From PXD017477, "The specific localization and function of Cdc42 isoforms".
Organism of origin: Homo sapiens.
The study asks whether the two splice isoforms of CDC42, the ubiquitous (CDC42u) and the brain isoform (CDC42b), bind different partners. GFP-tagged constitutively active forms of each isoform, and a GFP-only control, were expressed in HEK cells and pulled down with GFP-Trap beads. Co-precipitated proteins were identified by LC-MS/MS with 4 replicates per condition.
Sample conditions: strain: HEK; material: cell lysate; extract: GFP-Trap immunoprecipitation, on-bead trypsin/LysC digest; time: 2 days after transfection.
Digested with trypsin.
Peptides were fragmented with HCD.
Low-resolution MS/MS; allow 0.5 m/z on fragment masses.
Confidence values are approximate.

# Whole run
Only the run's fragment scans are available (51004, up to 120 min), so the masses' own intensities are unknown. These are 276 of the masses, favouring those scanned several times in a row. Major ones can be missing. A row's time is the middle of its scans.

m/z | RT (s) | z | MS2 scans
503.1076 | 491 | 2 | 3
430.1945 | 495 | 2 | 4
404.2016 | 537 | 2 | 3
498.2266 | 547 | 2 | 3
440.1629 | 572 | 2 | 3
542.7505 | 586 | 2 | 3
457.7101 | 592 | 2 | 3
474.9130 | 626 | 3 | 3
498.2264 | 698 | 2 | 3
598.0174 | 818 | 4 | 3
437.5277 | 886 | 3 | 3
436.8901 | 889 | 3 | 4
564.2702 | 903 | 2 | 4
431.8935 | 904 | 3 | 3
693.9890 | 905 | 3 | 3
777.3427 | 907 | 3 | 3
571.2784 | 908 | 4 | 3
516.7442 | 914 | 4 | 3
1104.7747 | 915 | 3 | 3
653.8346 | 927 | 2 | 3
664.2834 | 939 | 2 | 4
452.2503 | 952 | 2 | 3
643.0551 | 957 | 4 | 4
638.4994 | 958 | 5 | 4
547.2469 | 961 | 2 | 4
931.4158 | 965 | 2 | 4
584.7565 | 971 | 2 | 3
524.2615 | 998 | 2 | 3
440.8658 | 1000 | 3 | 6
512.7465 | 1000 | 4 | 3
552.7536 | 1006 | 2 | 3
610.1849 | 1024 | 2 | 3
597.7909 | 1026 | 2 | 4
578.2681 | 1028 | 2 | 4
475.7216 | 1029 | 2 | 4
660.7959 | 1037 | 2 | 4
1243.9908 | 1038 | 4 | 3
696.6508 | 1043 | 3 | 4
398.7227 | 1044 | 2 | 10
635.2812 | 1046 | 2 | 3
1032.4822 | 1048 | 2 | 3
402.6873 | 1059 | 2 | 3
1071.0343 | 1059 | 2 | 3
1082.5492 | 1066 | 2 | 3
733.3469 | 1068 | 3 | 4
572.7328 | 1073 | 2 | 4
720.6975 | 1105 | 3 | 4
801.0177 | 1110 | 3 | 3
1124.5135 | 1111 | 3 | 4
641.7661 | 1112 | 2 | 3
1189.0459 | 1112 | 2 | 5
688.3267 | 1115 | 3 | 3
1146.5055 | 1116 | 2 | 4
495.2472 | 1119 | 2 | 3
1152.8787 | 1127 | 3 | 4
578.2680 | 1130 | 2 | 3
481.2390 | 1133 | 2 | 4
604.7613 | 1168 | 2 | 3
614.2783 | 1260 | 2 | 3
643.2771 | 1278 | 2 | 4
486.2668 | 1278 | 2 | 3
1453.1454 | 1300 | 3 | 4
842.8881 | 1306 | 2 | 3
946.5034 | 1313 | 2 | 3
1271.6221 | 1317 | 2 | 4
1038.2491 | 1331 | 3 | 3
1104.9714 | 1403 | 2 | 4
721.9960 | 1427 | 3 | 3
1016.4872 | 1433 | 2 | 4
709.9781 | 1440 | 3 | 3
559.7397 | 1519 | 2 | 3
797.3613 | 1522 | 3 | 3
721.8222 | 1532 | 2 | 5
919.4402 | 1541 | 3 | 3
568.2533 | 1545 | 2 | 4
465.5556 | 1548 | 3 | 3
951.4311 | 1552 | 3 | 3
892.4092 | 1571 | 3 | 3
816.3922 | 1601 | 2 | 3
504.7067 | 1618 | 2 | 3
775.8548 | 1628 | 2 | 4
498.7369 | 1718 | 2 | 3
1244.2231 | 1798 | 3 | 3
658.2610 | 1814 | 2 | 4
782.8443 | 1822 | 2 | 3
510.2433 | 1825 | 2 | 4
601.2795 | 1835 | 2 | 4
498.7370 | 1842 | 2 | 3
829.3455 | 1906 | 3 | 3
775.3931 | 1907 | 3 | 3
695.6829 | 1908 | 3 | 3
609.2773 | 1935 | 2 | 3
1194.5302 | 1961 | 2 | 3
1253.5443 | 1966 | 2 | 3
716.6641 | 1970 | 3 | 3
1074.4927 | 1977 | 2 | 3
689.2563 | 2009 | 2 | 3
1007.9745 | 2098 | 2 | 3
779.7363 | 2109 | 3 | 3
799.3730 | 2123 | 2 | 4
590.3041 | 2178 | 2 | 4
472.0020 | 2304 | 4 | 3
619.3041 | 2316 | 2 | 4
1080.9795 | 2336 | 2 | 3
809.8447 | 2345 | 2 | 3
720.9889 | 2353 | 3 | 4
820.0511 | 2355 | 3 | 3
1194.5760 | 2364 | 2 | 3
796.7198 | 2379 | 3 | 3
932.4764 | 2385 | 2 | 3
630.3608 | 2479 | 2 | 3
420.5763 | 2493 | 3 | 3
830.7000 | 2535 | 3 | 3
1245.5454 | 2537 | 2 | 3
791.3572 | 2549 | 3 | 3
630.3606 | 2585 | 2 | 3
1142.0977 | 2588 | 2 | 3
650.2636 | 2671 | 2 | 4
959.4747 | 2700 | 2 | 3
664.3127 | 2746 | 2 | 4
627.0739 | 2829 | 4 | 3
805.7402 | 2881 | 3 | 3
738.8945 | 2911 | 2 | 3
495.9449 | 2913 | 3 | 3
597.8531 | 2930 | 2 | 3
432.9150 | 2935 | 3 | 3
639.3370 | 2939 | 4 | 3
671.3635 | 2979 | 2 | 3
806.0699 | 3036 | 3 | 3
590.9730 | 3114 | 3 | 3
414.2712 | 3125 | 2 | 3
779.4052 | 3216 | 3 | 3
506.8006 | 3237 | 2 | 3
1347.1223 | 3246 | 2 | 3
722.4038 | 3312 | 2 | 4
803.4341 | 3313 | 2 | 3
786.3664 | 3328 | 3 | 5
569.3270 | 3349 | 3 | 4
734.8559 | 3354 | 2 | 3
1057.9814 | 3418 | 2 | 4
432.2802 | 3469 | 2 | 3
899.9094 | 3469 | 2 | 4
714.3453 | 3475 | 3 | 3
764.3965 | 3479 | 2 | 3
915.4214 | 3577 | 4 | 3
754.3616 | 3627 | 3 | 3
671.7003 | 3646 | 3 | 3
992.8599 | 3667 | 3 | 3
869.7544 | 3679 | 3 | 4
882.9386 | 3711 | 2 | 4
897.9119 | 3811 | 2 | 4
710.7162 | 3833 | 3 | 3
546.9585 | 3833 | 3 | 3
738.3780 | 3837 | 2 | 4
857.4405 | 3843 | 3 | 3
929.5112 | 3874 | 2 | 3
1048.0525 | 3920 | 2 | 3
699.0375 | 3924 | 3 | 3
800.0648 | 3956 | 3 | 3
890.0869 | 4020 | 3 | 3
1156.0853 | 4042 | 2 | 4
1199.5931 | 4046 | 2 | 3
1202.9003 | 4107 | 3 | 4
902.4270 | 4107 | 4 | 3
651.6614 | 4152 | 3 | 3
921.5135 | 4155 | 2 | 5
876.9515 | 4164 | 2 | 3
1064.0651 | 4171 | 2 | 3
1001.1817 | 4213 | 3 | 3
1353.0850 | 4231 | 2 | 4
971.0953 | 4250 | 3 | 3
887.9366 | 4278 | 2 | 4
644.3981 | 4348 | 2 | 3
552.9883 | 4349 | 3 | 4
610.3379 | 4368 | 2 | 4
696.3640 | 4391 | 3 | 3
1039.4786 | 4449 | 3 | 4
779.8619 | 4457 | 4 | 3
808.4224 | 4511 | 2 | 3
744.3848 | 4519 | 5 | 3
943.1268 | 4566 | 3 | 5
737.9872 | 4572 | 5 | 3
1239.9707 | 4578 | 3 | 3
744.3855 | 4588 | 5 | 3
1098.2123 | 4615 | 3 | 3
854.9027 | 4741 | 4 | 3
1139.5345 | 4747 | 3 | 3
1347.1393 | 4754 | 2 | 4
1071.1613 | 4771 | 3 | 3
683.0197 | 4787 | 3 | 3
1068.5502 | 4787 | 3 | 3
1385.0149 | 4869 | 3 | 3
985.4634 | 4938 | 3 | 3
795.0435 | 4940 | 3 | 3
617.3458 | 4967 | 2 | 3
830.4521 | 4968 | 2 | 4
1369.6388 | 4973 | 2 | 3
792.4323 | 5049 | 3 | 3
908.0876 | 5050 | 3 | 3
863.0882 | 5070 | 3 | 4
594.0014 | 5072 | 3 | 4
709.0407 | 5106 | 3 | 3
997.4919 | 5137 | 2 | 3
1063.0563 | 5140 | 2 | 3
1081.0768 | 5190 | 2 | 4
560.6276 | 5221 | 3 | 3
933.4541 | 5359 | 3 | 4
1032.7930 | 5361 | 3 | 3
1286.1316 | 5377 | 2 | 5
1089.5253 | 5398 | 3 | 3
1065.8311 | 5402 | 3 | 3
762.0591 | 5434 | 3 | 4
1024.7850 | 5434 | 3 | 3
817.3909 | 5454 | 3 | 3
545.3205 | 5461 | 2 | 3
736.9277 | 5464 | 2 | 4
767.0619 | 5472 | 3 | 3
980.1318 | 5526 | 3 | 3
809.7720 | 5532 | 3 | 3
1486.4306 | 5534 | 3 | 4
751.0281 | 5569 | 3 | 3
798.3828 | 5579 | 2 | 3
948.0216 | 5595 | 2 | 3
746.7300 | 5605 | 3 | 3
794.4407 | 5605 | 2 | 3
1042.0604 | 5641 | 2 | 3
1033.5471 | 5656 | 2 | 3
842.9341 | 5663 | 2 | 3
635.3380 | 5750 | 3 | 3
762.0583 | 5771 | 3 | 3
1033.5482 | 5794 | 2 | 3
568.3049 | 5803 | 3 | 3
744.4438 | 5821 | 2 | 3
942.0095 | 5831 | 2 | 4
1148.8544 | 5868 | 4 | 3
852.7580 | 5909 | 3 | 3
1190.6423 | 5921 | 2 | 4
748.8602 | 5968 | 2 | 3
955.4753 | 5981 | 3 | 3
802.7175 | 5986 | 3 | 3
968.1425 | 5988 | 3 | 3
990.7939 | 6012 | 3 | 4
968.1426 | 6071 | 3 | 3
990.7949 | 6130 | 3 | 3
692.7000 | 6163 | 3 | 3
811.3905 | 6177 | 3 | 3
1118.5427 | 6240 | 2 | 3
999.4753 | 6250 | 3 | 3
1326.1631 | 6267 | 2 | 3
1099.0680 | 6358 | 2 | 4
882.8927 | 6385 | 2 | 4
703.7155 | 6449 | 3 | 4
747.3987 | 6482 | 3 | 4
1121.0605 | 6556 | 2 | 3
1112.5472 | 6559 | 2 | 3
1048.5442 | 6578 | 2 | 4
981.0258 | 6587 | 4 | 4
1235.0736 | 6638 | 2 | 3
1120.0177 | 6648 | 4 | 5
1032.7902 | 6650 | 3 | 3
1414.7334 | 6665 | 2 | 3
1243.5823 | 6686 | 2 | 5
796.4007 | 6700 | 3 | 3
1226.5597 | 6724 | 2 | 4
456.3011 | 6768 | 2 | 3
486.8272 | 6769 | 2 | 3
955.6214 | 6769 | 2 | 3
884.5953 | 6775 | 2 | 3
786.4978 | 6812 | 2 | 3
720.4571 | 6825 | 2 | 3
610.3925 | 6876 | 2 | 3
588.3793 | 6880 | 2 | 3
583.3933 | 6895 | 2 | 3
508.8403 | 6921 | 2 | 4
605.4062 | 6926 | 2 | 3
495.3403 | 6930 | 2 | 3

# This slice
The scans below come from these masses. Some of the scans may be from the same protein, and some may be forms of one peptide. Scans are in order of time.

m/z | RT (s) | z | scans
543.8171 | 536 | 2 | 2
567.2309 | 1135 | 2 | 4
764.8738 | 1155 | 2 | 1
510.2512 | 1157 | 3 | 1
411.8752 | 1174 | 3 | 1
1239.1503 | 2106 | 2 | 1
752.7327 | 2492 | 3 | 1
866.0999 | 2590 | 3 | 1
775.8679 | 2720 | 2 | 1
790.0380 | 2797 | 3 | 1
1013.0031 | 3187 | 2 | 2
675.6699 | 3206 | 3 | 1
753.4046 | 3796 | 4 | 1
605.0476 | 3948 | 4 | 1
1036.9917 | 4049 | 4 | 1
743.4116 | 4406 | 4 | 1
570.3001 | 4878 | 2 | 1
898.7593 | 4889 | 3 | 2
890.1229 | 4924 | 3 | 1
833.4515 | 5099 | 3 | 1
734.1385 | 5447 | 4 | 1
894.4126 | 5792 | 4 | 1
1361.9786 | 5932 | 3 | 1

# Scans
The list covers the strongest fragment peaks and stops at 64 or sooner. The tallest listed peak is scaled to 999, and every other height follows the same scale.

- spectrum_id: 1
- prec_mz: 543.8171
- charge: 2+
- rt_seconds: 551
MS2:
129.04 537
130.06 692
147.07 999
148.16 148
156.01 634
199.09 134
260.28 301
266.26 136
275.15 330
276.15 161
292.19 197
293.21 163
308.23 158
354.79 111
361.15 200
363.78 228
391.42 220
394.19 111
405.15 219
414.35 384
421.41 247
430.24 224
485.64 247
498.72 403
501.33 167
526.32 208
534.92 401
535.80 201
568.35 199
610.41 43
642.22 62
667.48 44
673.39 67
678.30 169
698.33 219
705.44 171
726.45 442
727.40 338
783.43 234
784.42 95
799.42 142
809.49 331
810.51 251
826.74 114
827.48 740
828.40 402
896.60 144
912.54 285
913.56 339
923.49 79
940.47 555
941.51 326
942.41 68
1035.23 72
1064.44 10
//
Annotation: 147.07: y1 | 260.28: y2 | 673.39: y6 | 414.35: b3 | 642.22: b5 | 827.48: b7 | 940.47: b8 | 129.04: y1-H2O | 809.49: b7-H2O | 923.49: b8-NH3 | 912.54: a8 | 534.92: p-H2O(2+) | 828.40: b7+i | 941.51: b8+i
Best hit: QERVEKGLK
Match probability: 70%
Also possible: SSRLGPTQLK - 10%
From: Plexin-A4 (PLXNA4, Q9HCM2), if the peptide is right

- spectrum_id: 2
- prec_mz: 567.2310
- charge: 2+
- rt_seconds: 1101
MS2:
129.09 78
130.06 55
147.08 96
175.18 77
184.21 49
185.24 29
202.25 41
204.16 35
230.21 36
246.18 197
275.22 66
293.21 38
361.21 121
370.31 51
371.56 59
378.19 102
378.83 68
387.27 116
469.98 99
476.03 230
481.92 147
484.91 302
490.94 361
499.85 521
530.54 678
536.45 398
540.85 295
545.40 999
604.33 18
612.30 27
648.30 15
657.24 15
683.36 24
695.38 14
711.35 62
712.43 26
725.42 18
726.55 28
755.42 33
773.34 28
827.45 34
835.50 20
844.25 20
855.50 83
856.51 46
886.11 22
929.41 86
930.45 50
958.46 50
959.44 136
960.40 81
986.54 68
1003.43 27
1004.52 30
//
Annotation: -
Best hit: none found

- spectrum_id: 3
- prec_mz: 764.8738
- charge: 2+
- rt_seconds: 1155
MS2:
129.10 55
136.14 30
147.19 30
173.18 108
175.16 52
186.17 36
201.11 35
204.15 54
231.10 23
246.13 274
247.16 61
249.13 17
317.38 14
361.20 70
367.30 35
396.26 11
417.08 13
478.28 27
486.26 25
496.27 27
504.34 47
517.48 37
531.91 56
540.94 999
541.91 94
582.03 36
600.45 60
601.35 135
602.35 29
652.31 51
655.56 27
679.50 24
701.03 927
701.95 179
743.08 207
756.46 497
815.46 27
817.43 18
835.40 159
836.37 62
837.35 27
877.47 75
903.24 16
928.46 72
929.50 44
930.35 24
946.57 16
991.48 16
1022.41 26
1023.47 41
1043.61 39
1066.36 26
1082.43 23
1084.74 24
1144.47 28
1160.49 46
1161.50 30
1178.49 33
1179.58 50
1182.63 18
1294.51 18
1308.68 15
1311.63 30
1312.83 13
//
Annotation: 147.19: y1 | 204.15: y2 | 367.30: y3 | 496.27: y4 | 652.31: y5 | 928.46: y7 | 1043.61: y8 | 600.45: y9(2+) | 201.11: b2 | 486.26: b4 | 601.35: b5 | 877.47: b7 | 129.10: y1-H2O | 186.17: y2-H2O | 478.28: y4-H2O | 1311.63: y10-NH3 | 1144.47: b9-H2O | 173.18: a2 | 136.14: immonium Y | 602.35: b5+i | 929.50: y7+i
Best hit: TVERDFEREYGK
Match probability: 99%
From: Bridging integrator 3 (BIN3, Q9NQY0)

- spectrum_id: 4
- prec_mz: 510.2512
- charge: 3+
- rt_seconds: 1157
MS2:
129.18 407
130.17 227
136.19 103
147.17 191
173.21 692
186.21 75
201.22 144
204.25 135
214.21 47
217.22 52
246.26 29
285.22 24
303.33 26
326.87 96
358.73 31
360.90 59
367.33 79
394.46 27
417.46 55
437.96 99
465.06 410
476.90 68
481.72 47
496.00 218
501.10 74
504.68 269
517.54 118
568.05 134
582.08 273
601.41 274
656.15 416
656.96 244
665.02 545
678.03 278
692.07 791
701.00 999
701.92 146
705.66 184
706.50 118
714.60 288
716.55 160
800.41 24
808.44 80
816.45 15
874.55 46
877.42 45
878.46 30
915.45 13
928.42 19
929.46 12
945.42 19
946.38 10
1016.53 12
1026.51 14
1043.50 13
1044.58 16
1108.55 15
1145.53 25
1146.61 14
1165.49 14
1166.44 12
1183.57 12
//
Same neutral mass as scan 3, in a different charge state and at about the same time. The peaks in common include that scan's b2, b5, b7, y1, y2, y3 and y8.
Annotation: 147.17: y1 | 204.25: y2 | 367.33: y3 | 326.87: y5(2+) | 465.06: y7(2+) | 1043.50: y8 | 665.02: y10(2+) | 714.60: y11(2+) | 476.90: y11(3+) | 201.22: b2 | 601.41: b5 | 877.42: b7 | 517.54: b8(2+) | 582.08: b9(2+) | 692.07: b11(2+) | 129.18: y1-H2O | 186.21: y2-H2O | 705.66: y11-H2O(2+) | 1145.53: b9-NH3 | 173.21: a2 | 437.96: y10-H2O(3+) or y10-NH3(3+) | 504.68: p-H2O(3+) | 136.19: immonium Y | 878.46: b7+i | 1146.61: b9-NH3+i
Best hit: TVERDFEREYGK
Match probability: 99%
From: Bridging integrator 3 (BIN3, Q9NQY0)

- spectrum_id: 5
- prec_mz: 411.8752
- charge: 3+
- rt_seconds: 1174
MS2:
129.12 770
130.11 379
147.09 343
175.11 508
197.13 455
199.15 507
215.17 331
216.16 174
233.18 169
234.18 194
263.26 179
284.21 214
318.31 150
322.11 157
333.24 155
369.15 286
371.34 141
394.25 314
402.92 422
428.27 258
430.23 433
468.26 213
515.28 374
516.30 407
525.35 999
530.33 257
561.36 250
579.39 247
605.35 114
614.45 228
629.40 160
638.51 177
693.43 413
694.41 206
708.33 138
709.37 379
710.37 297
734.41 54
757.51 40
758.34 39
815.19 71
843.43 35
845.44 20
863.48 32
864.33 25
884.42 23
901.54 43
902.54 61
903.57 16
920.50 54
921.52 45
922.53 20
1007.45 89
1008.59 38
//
Annotation: 147.09: y1 | 234.18: y2 | 468.26: y4 | 605.35: y5 | 734.41: y6 | 863.48: y7 | 920.50: y8 | 1007.45: y9 | 371.34: b4 | 629.40: b6 | 129.12: y1-H2O | 845.44: y7-H2O | 902.54: y8-H2O | 199.15: a2 | 903.57: y8-H2O+i | 1008.59: y9+i
Best hit: LISGEEHFSSK
Match probability: 98%
From: DCN1-like protein 5 (DCUN1D5, Q9BTE7)

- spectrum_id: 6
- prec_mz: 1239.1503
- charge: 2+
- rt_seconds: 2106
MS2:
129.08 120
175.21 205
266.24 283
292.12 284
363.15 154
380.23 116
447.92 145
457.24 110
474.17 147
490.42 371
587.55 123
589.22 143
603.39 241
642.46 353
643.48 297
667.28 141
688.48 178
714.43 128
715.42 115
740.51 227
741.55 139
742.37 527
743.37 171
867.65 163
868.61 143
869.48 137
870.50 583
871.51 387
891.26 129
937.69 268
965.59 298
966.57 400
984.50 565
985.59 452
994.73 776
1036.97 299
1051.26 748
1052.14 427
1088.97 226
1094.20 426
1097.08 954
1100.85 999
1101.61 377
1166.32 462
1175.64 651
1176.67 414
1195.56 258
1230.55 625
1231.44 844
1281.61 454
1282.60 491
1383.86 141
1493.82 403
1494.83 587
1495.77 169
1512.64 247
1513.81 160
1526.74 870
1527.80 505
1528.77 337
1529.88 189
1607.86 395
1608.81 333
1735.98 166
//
Annotation: 490.42: y4 | 603.39: y5 | 740.51: y6 | 965.59: y8 | 1282.60: y11 | 1493.82: y13 | 1607.86: y14 | 1735.98: y15 | 1036.97: y18(2+) | 292.12: b2 | 742.37: b6 | 870.50: b7 | 984.50: b8 | 1195.56: b10 | 1383.86: b12 | 1512.64: b13 | 994.73: b17(2+) | 1051.26: b18(2+) | 1100.85: b19(2+) | 1166.32: b20(2+) | 129.08: y1-H2O | 474.17: b4-H2O | 966.57: b8-H2O | 714.43: a6 | 1230.55: p-H2O(2+) | 741.55: y6+i | 743.37: b6+i | 871.51: b7+i | 985.59: b8+i | 1513.81: b13+i | 1608.81: y14+i
Best hit: YQLSIHKNPNTSEPQHLLVMK
Match probability: 99%
From: Sodium/potassium-transporting ATPase subunit alpha-1 (ATP1A1, P05023)

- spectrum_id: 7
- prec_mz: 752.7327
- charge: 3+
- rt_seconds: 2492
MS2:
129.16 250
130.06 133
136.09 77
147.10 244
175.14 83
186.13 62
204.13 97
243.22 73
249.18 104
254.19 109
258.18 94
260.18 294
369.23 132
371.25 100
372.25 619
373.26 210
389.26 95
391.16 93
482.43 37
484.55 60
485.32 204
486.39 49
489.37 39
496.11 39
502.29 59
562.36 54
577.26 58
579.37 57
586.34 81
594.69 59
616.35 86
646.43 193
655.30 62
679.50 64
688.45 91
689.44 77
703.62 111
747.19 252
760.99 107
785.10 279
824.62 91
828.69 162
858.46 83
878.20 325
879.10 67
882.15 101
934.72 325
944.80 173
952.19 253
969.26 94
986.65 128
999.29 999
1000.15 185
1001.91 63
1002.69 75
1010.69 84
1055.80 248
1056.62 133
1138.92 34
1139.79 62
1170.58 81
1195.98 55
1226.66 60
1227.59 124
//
Annotation: 147.10: y1 | 260.18: y2 | 389.26: y3 | 502.29: y4 | 688.45: y6 | 944.80: y17(2+) | 1001.91: y18(2+) | 254.19: b2 | 369.23: b3 | 785.10: b14(2+) | 828.69: b15(2+) | 878.20: b16(2+) | 934.72: b17(2+) | 999.29: b18(2+) | 1055.80: b19(2+) | 243.22: y2-NH3 | 371.25: y3-H2O | 372.25: y3-NH3 | 129.16: a1 or y1-H2O | 485.32: y4-NH3 or b13(3+) | 373.26: y3-NH3+i
Best hit: RPDTTAPLTDRQTDSVLELK
Match probability: 90%
From: Conserved oligomeric Golgi complex subunit 3 (COG3, Q96JB2)

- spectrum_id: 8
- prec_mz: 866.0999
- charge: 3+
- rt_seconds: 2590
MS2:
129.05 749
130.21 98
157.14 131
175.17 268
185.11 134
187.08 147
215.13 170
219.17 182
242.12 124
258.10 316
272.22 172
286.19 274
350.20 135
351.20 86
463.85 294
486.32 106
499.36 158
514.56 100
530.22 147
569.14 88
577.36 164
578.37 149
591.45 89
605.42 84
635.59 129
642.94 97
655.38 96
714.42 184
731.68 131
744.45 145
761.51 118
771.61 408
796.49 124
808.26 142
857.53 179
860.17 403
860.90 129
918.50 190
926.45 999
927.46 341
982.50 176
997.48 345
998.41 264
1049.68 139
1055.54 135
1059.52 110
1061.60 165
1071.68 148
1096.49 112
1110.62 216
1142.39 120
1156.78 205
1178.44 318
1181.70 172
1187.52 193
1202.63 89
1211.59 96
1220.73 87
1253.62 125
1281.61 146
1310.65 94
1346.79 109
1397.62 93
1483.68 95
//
Annotation: 175.17: y1 | 272.22: y2 | 714.42: y6 | 926.45: y8 | 463.85: y8(2+) | 997.48: y9 | 499.36: y9(2+) | 1110.62: y10 | 1310.65: y12 | 1397.62: y13 | 1178.44: y23(2+) | 242.12: b2 | 1071.68: b11 | 1211.59: b24(2+) | 808.26: b24(3+) | 157.14: y1-H2O | 857.53: b9-H2O | 1202.63: b24-H2O(2+) | 591.45: y11(2+) or b12-H2O(2+) | 1181.70: y11 or b12-H2O | 860.17: p-H2O(3+) | 927.46: y8+i | 998.41: y9+i
Best hit: LKPSASFGSPVQSEALAPDSMSHPR
Match probability: 99%
From: Bridge-like lipid transfer protein family member 3A (BLTP3A, Q6BDS2)

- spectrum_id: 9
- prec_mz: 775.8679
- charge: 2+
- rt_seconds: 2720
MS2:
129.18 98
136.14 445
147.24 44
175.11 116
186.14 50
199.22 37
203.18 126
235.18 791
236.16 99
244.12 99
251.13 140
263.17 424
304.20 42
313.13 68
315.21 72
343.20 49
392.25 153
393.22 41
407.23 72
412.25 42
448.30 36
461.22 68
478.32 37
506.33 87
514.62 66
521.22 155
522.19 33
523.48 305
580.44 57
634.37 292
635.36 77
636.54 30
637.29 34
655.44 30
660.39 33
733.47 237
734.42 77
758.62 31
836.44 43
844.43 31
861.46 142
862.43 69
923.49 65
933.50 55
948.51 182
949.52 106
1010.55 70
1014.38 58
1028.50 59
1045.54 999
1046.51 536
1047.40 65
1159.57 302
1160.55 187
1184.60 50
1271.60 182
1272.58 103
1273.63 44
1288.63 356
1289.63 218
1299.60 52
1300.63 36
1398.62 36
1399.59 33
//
Annotation: 175.11: y1 | 304.20: y2 | 407.23: y3 | 521.22: y4 | 634.37: y5 | 733.47: y6 | 861.46: y7 | 948.51: y8 | 1045.54: y9 | 523.48: y9(2+) | 1159.57: y10 | 580.44: y10(2+) | 1288.63: y11 | 263.17: b2 | 392.25: b3 | 506.33: b4 | 844.43: y7-NH3 | 1028.50: y9-NH3 | 1271.60: y11-NH3 | 235.18: a2 | 478.32: a4 | 393.22: b3+i | 522.19: y4+i | 635.36: y5+i | 734.42: y6+i | 862.43: y7+i | 949.52: y8+i | 1046.51: y9+i | 1160.55: y10+i | 1272.58: y11-NH3+i | 1289.63: y11+i
Best hit: YVENPSQVLNCER
Match probability: 90%
From: Nuclear pore complex protein Nup155 (NUP155, O75694)

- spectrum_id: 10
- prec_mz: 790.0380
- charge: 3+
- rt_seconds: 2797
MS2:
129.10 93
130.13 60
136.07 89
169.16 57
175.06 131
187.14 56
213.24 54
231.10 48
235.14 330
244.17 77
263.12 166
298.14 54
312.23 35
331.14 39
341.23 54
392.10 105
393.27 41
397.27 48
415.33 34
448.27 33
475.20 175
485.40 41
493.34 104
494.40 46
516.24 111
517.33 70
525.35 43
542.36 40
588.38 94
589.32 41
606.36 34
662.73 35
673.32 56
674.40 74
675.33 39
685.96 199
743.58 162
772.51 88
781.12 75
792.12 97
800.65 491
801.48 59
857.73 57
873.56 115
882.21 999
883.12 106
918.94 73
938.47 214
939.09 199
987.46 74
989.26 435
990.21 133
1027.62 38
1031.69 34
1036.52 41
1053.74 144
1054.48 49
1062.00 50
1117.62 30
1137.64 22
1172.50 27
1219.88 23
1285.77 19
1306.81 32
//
Annotation: 244.17: y2 | 341.23: y3 | 685.96: y13(2+) | 743.58: y14(2+) | 800.65: y15(2+) | 882.21: y16(2+) | 938.47: y17(2+) | 989.26: y18(2+) | 1053.74: y19(2+) | 263.12: b2 | 392.10: b3 | 493.34: b4 | 606.36: b5 | 129.10: y1-H2O | 475.20: b4-H2O | 772.51: b14-H2O(2+) | 235.14: a2 | 588.38: y16(3+) or b5-H2O | 136.07: immonium Y | 494.40: b4+i
Best hit: DFETLYNDCTNASSRPGRPPK
Match probability: 90%
From: Dachshund homolog 1 (DACH1, Q9UI36)

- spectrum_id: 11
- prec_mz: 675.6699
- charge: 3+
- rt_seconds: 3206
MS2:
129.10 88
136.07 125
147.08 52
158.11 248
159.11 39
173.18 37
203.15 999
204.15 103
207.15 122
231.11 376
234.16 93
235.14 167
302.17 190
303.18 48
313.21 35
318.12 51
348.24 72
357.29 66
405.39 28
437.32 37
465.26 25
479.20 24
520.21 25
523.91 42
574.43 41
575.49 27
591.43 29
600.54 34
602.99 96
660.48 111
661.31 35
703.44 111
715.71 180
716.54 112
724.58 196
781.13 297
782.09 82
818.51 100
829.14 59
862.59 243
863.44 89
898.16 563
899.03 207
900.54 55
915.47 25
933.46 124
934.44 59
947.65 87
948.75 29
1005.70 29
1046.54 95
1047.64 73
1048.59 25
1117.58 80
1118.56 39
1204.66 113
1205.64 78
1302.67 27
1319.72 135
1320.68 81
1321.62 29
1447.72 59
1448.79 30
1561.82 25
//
Annotation: 147.08: y1 | 234.16: y2 | 574.43: y5 | 703.44: y6 | 818.51: y7 | 933.46: y8 | 1046.54: y9 | 523.91: y9(2+) | 1117.58: y10 | 1204.66: y11 | 602.99: y11(2+) | 1319.72: y12 | 660.48: y12(2+) | 1447.72: y13 | 724.58: y13(2+) | 781.13: y14(2+) | 862.59: y15(2+) | 898.16: y16(2+) | 947.65: y17(2+) | 231.11: b2 | 302.17: b3 | 465.26: b4 | 129.10: y1-H2O | 915.47: y8-H2O | 1302.67: y12-NH3 | 203.15: a2 | 437.32: a4 | 136.07: immonium Y | 934.44: y8+i | 1047.64: y9+i | 1118.56: y10+i | 1205.64: y11+i | 1320.68: y12+i | 1448.79: y13+i
Best hit: MVAYLQDSALDDERLASK
Match probability: 99%
From: GRB10-interacting GYF protein 2 (GIGYF2, Q6Y7W6)

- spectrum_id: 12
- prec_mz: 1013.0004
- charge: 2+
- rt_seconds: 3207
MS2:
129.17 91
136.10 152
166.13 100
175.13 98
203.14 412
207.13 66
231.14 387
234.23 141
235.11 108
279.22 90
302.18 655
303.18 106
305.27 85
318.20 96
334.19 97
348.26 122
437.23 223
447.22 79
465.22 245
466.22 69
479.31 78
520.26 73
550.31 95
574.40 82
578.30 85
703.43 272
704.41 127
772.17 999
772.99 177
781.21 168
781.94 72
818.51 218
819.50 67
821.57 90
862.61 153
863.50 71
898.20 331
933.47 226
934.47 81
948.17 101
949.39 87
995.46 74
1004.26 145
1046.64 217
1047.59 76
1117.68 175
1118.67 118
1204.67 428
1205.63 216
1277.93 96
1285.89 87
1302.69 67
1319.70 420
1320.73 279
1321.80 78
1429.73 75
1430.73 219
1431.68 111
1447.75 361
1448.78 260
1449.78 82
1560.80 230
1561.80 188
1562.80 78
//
Same neutral mass as scan 11, in a different charge state and at about the same time. Shared peaks include that scan's y9, y10, y11, y12, y13, y14(2+), y15(2+) and y16(2+).
Annotation: 234.23: y2 | 305.27: y3 | 574.40: y5 | 703.43: y6 | 818.51: y7 | 933.47: y8 | 1046.64: y9 | 1117.68: y10 | 1204.67: y11 | 1319.70: y12 | 1447.75: y13 | 1560.80: y14 | 781.21: y14(2+) | 862.61: y15(2+) | 898.20: y16(2+) | 231.14: b2 | 302.18: b3 | 465.22: b4 | 578.30: b5 | 821.57: b7 | 129.17: y1-H2O | 1302.69: y12-NH3 | 1429.73: y13-H2O | 1430.73: y13-NH3 | 772.17: y14-H2O(2+) | 447.22: b4-H2O | 203.14: a2 | 437.23: a4 | 550.31: a5 | 1004.26: p-H2O(2+) | 136.10: immonium Y | 466.22: b4+i | 704.41: y6+i | 819.50: y7+i | 934.47: y8+i | 1047.59: y9+i | 1118.67: y10+i | 1205.63: y11+i | 1320.73: y12+i | 1431.68: y13-NH3+i | 1448.78: y13+i | 1561.80: y14+i
Best hit: MVAYLQDSALDDERLASK
Match probability: 99%
From: GRB10-interacting GYF protein 2 (GIGYF2, Q6Y7W6)

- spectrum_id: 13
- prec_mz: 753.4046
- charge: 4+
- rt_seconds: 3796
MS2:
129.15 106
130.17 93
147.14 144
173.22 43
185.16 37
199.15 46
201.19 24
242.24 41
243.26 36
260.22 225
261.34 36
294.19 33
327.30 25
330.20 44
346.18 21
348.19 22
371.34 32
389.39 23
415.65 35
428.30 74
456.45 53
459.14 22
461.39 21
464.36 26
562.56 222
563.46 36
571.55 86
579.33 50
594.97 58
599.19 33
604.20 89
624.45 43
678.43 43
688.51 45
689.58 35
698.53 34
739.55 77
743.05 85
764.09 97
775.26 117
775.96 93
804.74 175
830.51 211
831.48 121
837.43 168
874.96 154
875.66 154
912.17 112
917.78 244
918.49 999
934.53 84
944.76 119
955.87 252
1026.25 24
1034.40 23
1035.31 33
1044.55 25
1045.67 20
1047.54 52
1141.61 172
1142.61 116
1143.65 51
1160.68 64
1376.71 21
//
Against scan 7, this peptide measures about 754.41 Da heavier. Shared peaks include that scan's y1, y2, y3, y6 and y17(2+).
Annotation: 147.14: y1 | 260.22: y2 | 389.39: y3 | 688.51: y6 | 594.97: y10(2+) | 944.76: y17(2+) | 185.16: b2 | 599.19: b5 | 562.56: b9(2+) | 912.17: b16(2+) | 775.26: b20(3+) | 874.96: b23(3+) | 917.78: b24(3+) | 955.87: b25(3+) | 129.15: y1-H2O | 242.24: y2-H2O | 371.34: y3-H2O | 837.43: b22(3+) or y22-H2O(3+)
Best hit: LALWDRRPDTTAPLTDRQTDSVLELK
Match probability: 90%
From: Conserved oligomeric Golgi complex subunit 3 (COG3, Q96JB2)

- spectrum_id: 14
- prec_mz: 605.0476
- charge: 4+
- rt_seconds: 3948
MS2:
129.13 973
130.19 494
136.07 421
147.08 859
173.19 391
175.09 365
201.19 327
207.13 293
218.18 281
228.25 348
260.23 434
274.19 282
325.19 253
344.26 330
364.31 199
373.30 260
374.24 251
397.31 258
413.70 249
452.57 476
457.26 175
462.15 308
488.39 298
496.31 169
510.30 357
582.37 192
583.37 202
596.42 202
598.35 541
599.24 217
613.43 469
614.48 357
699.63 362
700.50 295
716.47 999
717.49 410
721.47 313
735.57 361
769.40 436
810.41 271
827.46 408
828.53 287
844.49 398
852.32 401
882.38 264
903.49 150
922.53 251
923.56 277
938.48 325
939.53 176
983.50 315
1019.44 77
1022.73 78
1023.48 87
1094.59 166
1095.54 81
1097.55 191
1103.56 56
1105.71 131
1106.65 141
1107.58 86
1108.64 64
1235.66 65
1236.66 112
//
Annotation: 260.23: y2 | 373.30: y3 | 488.39: y4 | 716.47: y6 | 844.49: y7 | 175.09: b2 | 274.19: b3 | 510.30: b5 | 769.40: b8 | 129.13: y1-H2O | 147.08: y1 or a2 | 882.38: b9 or y15(2+) | 717.49: y6+i
Best hit: ACVVHGSDLKDMTSEQLDDILK
Match probability: 90%
From: Sodium/potassium-transporting ATPase subunit alpha-1 (ATP1A1, P05023)

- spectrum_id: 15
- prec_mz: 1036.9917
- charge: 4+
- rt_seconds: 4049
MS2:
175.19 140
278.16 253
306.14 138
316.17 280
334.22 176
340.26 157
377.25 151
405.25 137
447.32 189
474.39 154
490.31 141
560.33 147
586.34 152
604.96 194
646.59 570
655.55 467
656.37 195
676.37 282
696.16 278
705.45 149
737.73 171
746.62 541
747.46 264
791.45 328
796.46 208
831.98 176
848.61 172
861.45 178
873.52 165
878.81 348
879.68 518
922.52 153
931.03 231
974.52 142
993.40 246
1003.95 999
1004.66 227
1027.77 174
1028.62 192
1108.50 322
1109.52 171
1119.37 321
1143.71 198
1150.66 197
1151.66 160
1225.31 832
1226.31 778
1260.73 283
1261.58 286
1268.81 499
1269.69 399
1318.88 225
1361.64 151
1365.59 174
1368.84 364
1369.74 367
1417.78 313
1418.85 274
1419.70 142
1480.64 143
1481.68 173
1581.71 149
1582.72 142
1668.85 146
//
Annotation: 447.32: y4 | 560.33: y5 | 861.45: y7 | 974.52: y8 | 1361.64: y12 | 1119.37: y22(2+) | 746.62: y22(3+) | 1225.31: y24(2+) | 1268.81: y25(2+) | 1368.84: y27(2+) | 604.96: b11(2+) | 655.55: b12(2+) | 848.61: b16(2+) | 316.17: y3-NH3 | 1261.58: b26-H2O(2+) | 1481.68: a14
Best hit: TNHIGHTGYLNTVTVSPDGSLCASGGKDGQAMLWDLNEGK as its M+1 isotope
Match probability: 25%
Also possible: TNHIGHTGYLN[+0.9840]TVTVSPDGSLCASGGKDGQAMLWDLNEGK - 20%; TN[+0.9840]HIGHTGYLNTVTVSPDGSLCASGGKDGQAMLWDLNEGK - 20%; TNHIGHTGYLNTVTVSPDGSLCASGGKDGQ[+0.9840]AMLWDLNEGK - 10%
From: Small ribosomal subunit protein RACK1 (RACK1, P63244), if the peptide is right

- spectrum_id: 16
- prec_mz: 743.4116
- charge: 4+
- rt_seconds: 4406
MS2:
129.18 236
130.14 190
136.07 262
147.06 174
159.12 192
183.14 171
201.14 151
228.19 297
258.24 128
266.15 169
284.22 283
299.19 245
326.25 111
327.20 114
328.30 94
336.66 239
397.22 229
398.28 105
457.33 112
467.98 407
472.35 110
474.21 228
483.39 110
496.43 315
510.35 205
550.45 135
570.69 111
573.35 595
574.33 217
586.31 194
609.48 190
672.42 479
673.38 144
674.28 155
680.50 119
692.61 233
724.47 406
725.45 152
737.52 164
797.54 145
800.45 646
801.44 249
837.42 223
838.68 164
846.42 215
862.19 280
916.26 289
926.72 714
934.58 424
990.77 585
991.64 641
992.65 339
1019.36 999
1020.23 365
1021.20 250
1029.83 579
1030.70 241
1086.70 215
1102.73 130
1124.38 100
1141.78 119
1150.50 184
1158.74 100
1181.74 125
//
Annotation: 147.06: y1 | 284.22: y2 | 397.22: y3 | 510.35: y4 | 609.48: y5 | 724.47: y6 | 837.42: y7 | 934.58: y8 | 467.98: y8(2+) | 991.64: y9 | 496.43: y9(2+) | 916.26: y16(2+) | 1029.83: y18(2+) | 1150.50: y20(2+) | 474.21: b4 | 573.35: b5 | 672.42: b6 | 336.66: b6(2+) | 800.45: b7 | 457.33: b8(2+) | 692.61: b12(2+) | 797.54: b14(2+) | 862.19: b15(2+) | 926.72: b16(2+) | 990.77: b17(2+) | 1019.36: b18(2+) | 1124.38: b20(2+) | 1181.74: b21(2+) | 266.15: y2-H2O | 327.20: b3-H2O | 129.18: a1 or y1-H2O | 574.33: b5+i | 673.38: b6+i | 725.45: y6+i | 801.44: b7+i | 992.65: y9+i
Best hit: RGMEVVQLNLSRPIEEQGPLDVIIHK
Match probability: 99%
From: Inositol-tetrakisphosphate 1-kinase (ITPK1, Q13572)

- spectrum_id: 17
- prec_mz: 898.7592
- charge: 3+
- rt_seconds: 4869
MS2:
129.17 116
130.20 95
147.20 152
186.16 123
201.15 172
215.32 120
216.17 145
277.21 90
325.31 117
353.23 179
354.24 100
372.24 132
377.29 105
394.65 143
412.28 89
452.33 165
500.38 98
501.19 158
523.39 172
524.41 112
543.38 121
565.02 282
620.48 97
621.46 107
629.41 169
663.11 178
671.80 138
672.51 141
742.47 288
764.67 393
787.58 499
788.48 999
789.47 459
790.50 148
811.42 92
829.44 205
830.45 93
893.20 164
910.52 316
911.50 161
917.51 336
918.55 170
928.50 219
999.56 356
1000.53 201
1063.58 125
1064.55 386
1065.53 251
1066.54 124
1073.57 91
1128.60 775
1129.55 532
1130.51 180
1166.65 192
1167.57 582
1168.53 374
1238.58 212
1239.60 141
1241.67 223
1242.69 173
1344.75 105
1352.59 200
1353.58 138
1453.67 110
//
Annotation: 147.20: y1 | 377.29: y3 | 620.48: y5 | 788.48: y7 | 917.51: y8 | 1064.55: y9 | 1167.57: y10 | 1238.58: y11 | 1352.59: y12 | 1453.67: y13 | 372.24: b3 | 501.19: b4 | 629.41: b5 | 742.47: b6 | 829.44: b7 | 928.50: b8 | 999.56: b9 | 500.38: b9(2+) | 1128.60: b10 | 565.02: b10(2+) | 1241.67: b11 | 621.46: b11(2+) | 671.80: b12(2+) | 764.67: b14(2+) | 129.17: y1-H2O | 811.42: b7-H2O | 910.52: b8-H2O | 663.11: b12-H2O(2+) | 893.20: p-H2O(3+) | 789.47: y7+i | 830.45: b7+i | 918.55: y8+i | 1000.53: b9+i | 1065.53: y9+i | 1129.55: b10+i | 1168.53: y10+i | 1239.60: y11+i | 1242.69: b11+i | 1353.58: y12+i
Best hit: AYHEQLSVAEITNACFEPAN[+0.9840]QMVK
Match probability: 45%
Also possible: AYHEQLSVAEITNACFEPANQ[+0.9840]MVK - 40%
From: Tubulin alpha-1B chain (TUBA1B, P68363) (or a close relative)

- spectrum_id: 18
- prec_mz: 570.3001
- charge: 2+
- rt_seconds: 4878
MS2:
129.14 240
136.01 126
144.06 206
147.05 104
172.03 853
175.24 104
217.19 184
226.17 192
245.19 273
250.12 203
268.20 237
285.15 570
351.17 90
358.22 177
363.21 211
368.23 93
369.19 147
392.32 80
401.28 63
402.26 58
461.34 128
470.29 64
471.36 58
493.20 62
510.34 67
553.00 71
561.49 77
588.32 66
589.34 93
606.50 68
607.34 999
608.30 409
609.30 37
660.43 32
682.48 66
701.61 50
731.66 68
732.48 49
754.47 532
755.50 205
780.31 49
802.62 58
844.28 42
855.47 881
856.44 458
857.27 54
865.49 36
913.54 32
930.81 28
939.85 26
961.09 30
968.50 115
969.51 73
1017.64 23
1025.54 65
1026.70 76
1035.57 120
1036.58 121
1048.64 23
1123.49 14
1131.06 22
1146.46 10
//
Annotation: 147.05: y1 | 250.12: y2 | 363.21: y3 | 510.34: y4 | 607.34: y5 | 754.47: y6 | 855.47: y7 | 968.50: y8 | 1025.54: y9 | 172.03: b2 | 285.15: b3 | 129.14: y1-H2O | 493.20: y4-NH3 | 589.34: y5-H2O | 268.20: b3-NH3 | 368.23: b4-H2O | 369.19: b4-NH3 | 144.06: a2 | 358.22: a4 | 561.49: p-H2O(2+) | 608.30: y5+i | 755.50: y6+i | 856.44: y7+i | 969.51: y8+i
Best hit: NGLTFPFICK
Match probability: 90%
From: Inositol-tetrakisphosphate 1-kinase (ITPK1, Q13572)

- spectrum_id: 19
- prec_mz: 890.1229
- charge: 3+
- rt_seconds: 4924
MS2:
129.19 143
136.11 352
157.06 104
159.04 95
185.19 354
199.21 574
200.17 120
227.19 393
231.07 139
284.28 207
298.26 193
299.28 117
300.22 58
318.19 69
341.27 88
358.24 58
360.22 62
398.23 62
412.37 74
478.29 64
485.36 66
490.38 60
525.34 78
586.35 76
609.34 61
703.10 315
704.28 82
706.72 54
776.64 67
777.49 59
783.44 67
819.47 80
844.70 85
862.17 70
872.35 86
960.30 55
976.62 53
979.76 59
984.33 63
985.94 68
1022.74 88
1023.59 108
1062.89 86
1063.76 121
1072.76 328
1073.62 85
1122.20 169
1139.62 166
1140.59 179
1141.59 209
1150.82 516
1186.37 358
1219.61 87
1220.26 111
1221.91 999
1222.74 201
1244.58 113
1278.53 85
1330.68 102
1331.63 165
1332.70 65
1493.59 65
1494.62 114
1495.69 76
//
Annotation: 979.76: y18(2+) | 1022.74: y19(2+) | 1072.76: y20(2+) | 1122.20: y21(2+) | 1150.82: y22(2+) | 1186.37: y23(2+) | 1221.91: y24(2+) | 1278.53: y25(2+) | 227.19: b2 | 298.26: b3 | 185.19: b4(2+) | 525.34: b6 | 157.06: y1-H2O | 1063.76: y20-H2O(2+) | 1141.59: y22-H2O(2+) | 1244.58: b13-H2O | 199.21: a2 | 341.27: a4 | 398.23: a5
Best hit: LLAAGVVSAMVCM[+15.9949]VKTESPVLTSSCR
Match probability: 60%
Also possible: LLAAGVVSAM[+15.9949]VCMVKTESPVLTSSCR - 30%
From: Protein unc-45 homolog A (UNC45A, Q9H3U1)

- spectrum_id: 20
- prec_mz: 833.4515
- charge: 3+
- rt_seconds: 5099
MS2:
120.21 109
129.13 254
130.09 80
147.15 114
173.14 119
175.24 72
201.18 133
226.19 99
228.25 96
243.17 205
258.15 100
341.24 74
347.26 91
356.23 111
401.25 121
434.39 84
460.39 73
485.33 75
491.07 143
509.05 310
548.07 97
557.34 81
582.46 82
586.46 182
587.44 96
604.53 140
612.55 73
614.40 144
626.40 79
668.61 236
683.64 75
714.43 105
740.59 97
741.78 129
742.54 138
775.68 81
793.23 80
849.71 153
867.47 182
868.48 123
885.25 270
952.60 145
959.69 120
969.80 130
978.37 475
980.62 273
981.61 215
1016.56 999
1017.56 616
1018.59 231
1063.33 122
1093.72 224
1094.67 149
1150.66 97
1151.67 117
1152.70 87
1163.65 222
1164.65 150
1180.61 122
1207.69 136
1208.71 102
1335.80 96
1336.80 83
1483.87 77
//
Annotation: 147.15: y1 | 347.26: y3 | 460.39: y4 | 1016.56: y9 | 509.05: y9(2+) | 1163.65: y10 | 582.46: y10(2+) | 201.18: b2 | 614.40: b5 | 356.23: b6(2+) | 867.47: b8 | 434.39: b8(2+) | 980.62: b9 | 491.07: b9(2+) | 1093.72: b10 | 1207.69: b11 | 604.53: b11(2+) | 1335.80: b12 | 668.61: b12(2+) | 129.13: y1-H2O | 228.25: y2-H2O | 173.14: a2 | 952.60: a9 | 120.21: immonium F | 868.48: b8+i | 981.61: b9+i | 1017.56: y9+i | 1094.67: b10+i | 1164.65: y10+i | 1208.71: b11+i | 1336.80: b12+i
Best hit: LSQERPGVLLNQFPCENLLTVK
Match probability: 90%
From: Tubulin--tyrosine ligase-like protein 12 (TTLL12, Q14166)

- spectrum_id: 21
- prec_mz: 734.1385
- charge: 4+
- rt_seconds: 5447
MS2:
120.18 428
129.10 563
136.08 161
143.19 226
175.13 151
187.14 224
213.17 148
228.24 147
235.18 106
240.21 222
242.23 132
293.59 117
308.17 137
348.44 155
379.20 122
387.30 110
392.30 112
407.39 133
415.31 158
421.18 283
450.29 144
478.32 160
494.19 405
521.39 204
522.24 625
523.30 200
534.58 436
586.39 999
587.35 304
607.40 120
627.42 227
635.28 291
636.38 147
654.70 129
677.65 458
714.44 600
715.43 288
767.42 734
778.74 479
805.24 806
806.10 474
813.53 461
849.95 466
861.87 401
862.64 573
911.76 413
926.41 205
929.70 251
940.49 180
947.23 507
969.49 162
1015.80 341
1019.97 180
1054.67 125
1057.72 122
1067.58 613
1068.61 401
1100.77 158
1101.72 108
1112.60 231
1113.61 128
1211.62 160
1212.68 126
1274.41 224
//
Annotation: -
Best hit: no reliable match

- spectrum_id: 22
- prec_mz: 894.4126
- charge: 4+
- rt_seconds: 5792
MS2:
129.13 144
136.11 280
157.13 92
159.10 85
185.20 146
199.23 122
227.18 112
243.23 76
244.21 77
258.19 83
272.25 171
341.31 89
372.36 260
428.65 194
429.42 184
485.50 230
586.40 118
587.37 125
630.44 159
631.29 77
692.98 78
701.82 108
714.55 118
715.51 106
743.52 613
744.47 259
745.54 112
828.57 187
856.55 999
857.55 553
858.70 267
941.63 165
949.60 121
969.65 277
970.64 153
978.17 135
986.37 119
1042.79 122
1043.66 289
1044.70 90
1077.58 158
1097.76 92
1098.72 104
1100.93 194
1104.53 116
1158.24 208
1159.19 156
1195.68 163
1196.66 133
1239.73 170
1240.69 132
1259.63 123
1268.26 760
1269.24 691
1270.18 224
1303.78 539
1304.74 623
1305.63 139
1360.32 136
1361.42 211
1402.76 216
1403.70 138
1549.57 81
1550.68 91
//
Annotation: 1100.93: y19(2+) | 1158.24: y20(2+) | 1239.73: y21(2+) | 1268.26: y22(2+) | 1303.78: y23(2+) | 1360.32: y24(2+) | 630.44: b6 | 743.52: b7 | 372.36: b7(2+) | 856.55: b8 | 485.50: b9(2+) | 1097.76: b11 | 157.13: y1-H2O | 129.13: a1 | 828.57: a8 | 969.65: b9 or y17(2+) | 136.11: immonium Y | 631.29: b6+i | 744.47: b7+i | 857.55: b8+i
Best hit: RPYGVGLLIAGYDDM[+15.9949]GPHIFQTCPSANYFD[-18.0106]CR
Match probability: 10%
Also possible: RPYGVGLLIAGYDDM[+15.9949]GPHIFQTCPS[-18.0106]ANYFDCR - 5%; RPYGVGLLIAGYDDM[+15.9949]GPHIFQT[-18.0106]CPSANYFDCR - 5%; RPYGVGLLIAGYDD[-18.0106]M[+15.9949]GPHIFQTCPSANYFDCR - 5%
From: Proteasome subunit alpha type-1 (PSMA1, P25786), if the peptide is right

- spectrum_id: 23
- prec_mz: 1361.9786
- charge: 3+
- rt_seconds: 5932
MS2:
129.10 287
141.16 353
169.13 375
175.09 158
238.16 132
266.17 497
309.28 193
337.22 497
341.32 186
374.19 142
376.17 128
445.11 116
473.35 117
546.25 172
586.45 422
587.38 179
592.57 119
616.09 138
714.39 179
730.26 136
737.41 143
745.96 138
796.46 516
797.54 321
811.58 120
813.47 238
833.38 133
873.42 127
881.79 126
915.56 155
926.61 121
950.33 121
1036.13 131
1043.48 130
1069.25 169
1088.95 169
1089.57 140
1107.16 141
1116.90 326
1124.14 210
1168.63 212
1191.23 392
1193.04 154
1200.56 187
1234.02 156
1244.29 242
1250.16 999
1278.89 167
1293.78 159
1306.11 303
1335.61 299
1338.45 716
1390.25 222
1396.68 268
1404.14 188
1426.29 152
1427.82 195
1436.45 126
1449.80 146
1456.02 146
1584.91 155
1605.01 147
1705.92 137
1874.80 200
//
Annotation: 175.09: y1 | 374.19: y3 | 730.26: y6 | 833.38: y7 | 1089.57: y9 | 1396.68: y12 | 1116.90: y19(2+) | 1426.29: y24(2+) | 1306.11: y37(3+) | 1338.45: y38(3+) | 169.13: b2 | 266.17: b3 | 337.22: b4 | 926.61: b20(2+) | 473.35: b6-H2O | 1278.89: b26-H2O(2+) | 141.16: a2 | 238.16: a3 | 309.28: y5(2+) or a4
Best hit: APPAPGPASGGSGEVDELFDVKNAFYIGSYQQCINEAQR as its M+1 isotope
Match probability: 85%
From: Coatomer subunit epsilon (COPE, O14579)

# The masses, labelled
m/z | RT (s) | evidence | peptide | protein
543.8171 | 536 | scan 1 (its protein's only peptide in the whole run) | QERVEKGLK (uncertain) | PLXNA4, if the peptide is right (rests on one peptide)
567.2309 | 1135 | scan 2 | unassigned | -
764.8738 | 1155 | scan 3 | TVERDFEREYGK | BIN3
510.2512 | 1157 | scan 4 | TVERDFEREYGK | BIN3
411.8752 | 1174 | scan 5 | LISGEEHFSSK | DCUN1D5
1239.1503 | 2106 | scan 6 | YQLSIHKNPNTSEPQHLLVMK | ATP1A1
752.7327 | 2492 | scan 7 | RPDTTAPLTDRQTDSVLELK | COG3
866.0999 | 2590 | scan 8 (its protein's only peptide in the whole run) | LKPSASFGSPVQSEALAPDSMSHPR | BLTP3A (rests on one peptide)
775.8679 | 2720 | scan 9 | YVENPSQVLNCER | NUP155
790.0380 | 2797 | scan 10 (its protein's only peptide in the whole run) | DFETLYNDCTNASSRPGRPPK | DACH1 (rests on one peptide)
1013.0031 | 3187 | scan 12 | MVAYLQDSALDDERLASK | GIGYF2
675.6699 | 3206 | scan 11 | MVAYLQDSALDDERLASK | GIGYF2
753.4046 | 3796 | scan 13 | LALWDRRPDTTAPLTDRQTDSVLELK | COG3
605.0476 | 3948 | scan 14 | ACVVHGSDLKDMTSEQLDDILK | ATP1A1
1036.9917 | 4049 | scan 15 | TNHIGHTGYLNTVTVSPDGSLCASGGKDGQAMLWDLNEGK as its M+1 isotope (only a guess) | RACK1, if the peptide is right
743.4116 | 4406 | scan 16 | RGMEVVQLNLSRPIEEQGPLDVIIHK | ITPK1
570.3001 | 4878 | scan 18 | NGLTFPFICK | ITPK1
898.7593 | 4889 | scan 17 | AYHEQLSVAEITNACFEPAN[+0.9840]QMVK (site uncertain) | TUBA1B (or a close relative)
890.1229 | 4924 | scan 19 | LLAAGVVSAMVCM[+15.9949]VKTESPVLTSSCR (site uncertain) | UNC45A
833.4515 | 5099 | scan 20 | LSQERPGVLLNQFPCENLLTVK | TTLL12
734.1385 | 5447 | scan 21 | unassigned | -
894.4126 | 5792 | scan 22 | RPYGVGLLIAGYDDM[+15.9949]GPHIFQTCPSANYFD[-18.0106]CR (only a guess) | PSMA1, if the peptide is right
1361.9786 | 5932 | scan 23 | APPAPGPASGGSGEVDELFDVKNAFYIGSYQQCINEAQR as its M+1 isotope | COPE

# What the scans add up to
- Scans 6 and 14: 2 peptides of Sodium/potassium-transporting ATPase subunit alpha-1 (ATP1A1, P05023). These scans cover residues 488-508 and 662-683 of its 1023 residues.
- Scans 7 and 13: 2 peptides of Conserved oligomeric Golgi complex subunit 3 (COG3, Q96JB2). These scans cover residues 22-47 of its 828 residues.
- Scans 16 and 18: 2 peptides of Inositol-tetrakisphosphate 1-kinase (ITPK1, Q13572). These scans cover residues 34-59 and 148-157 of its 414 residues.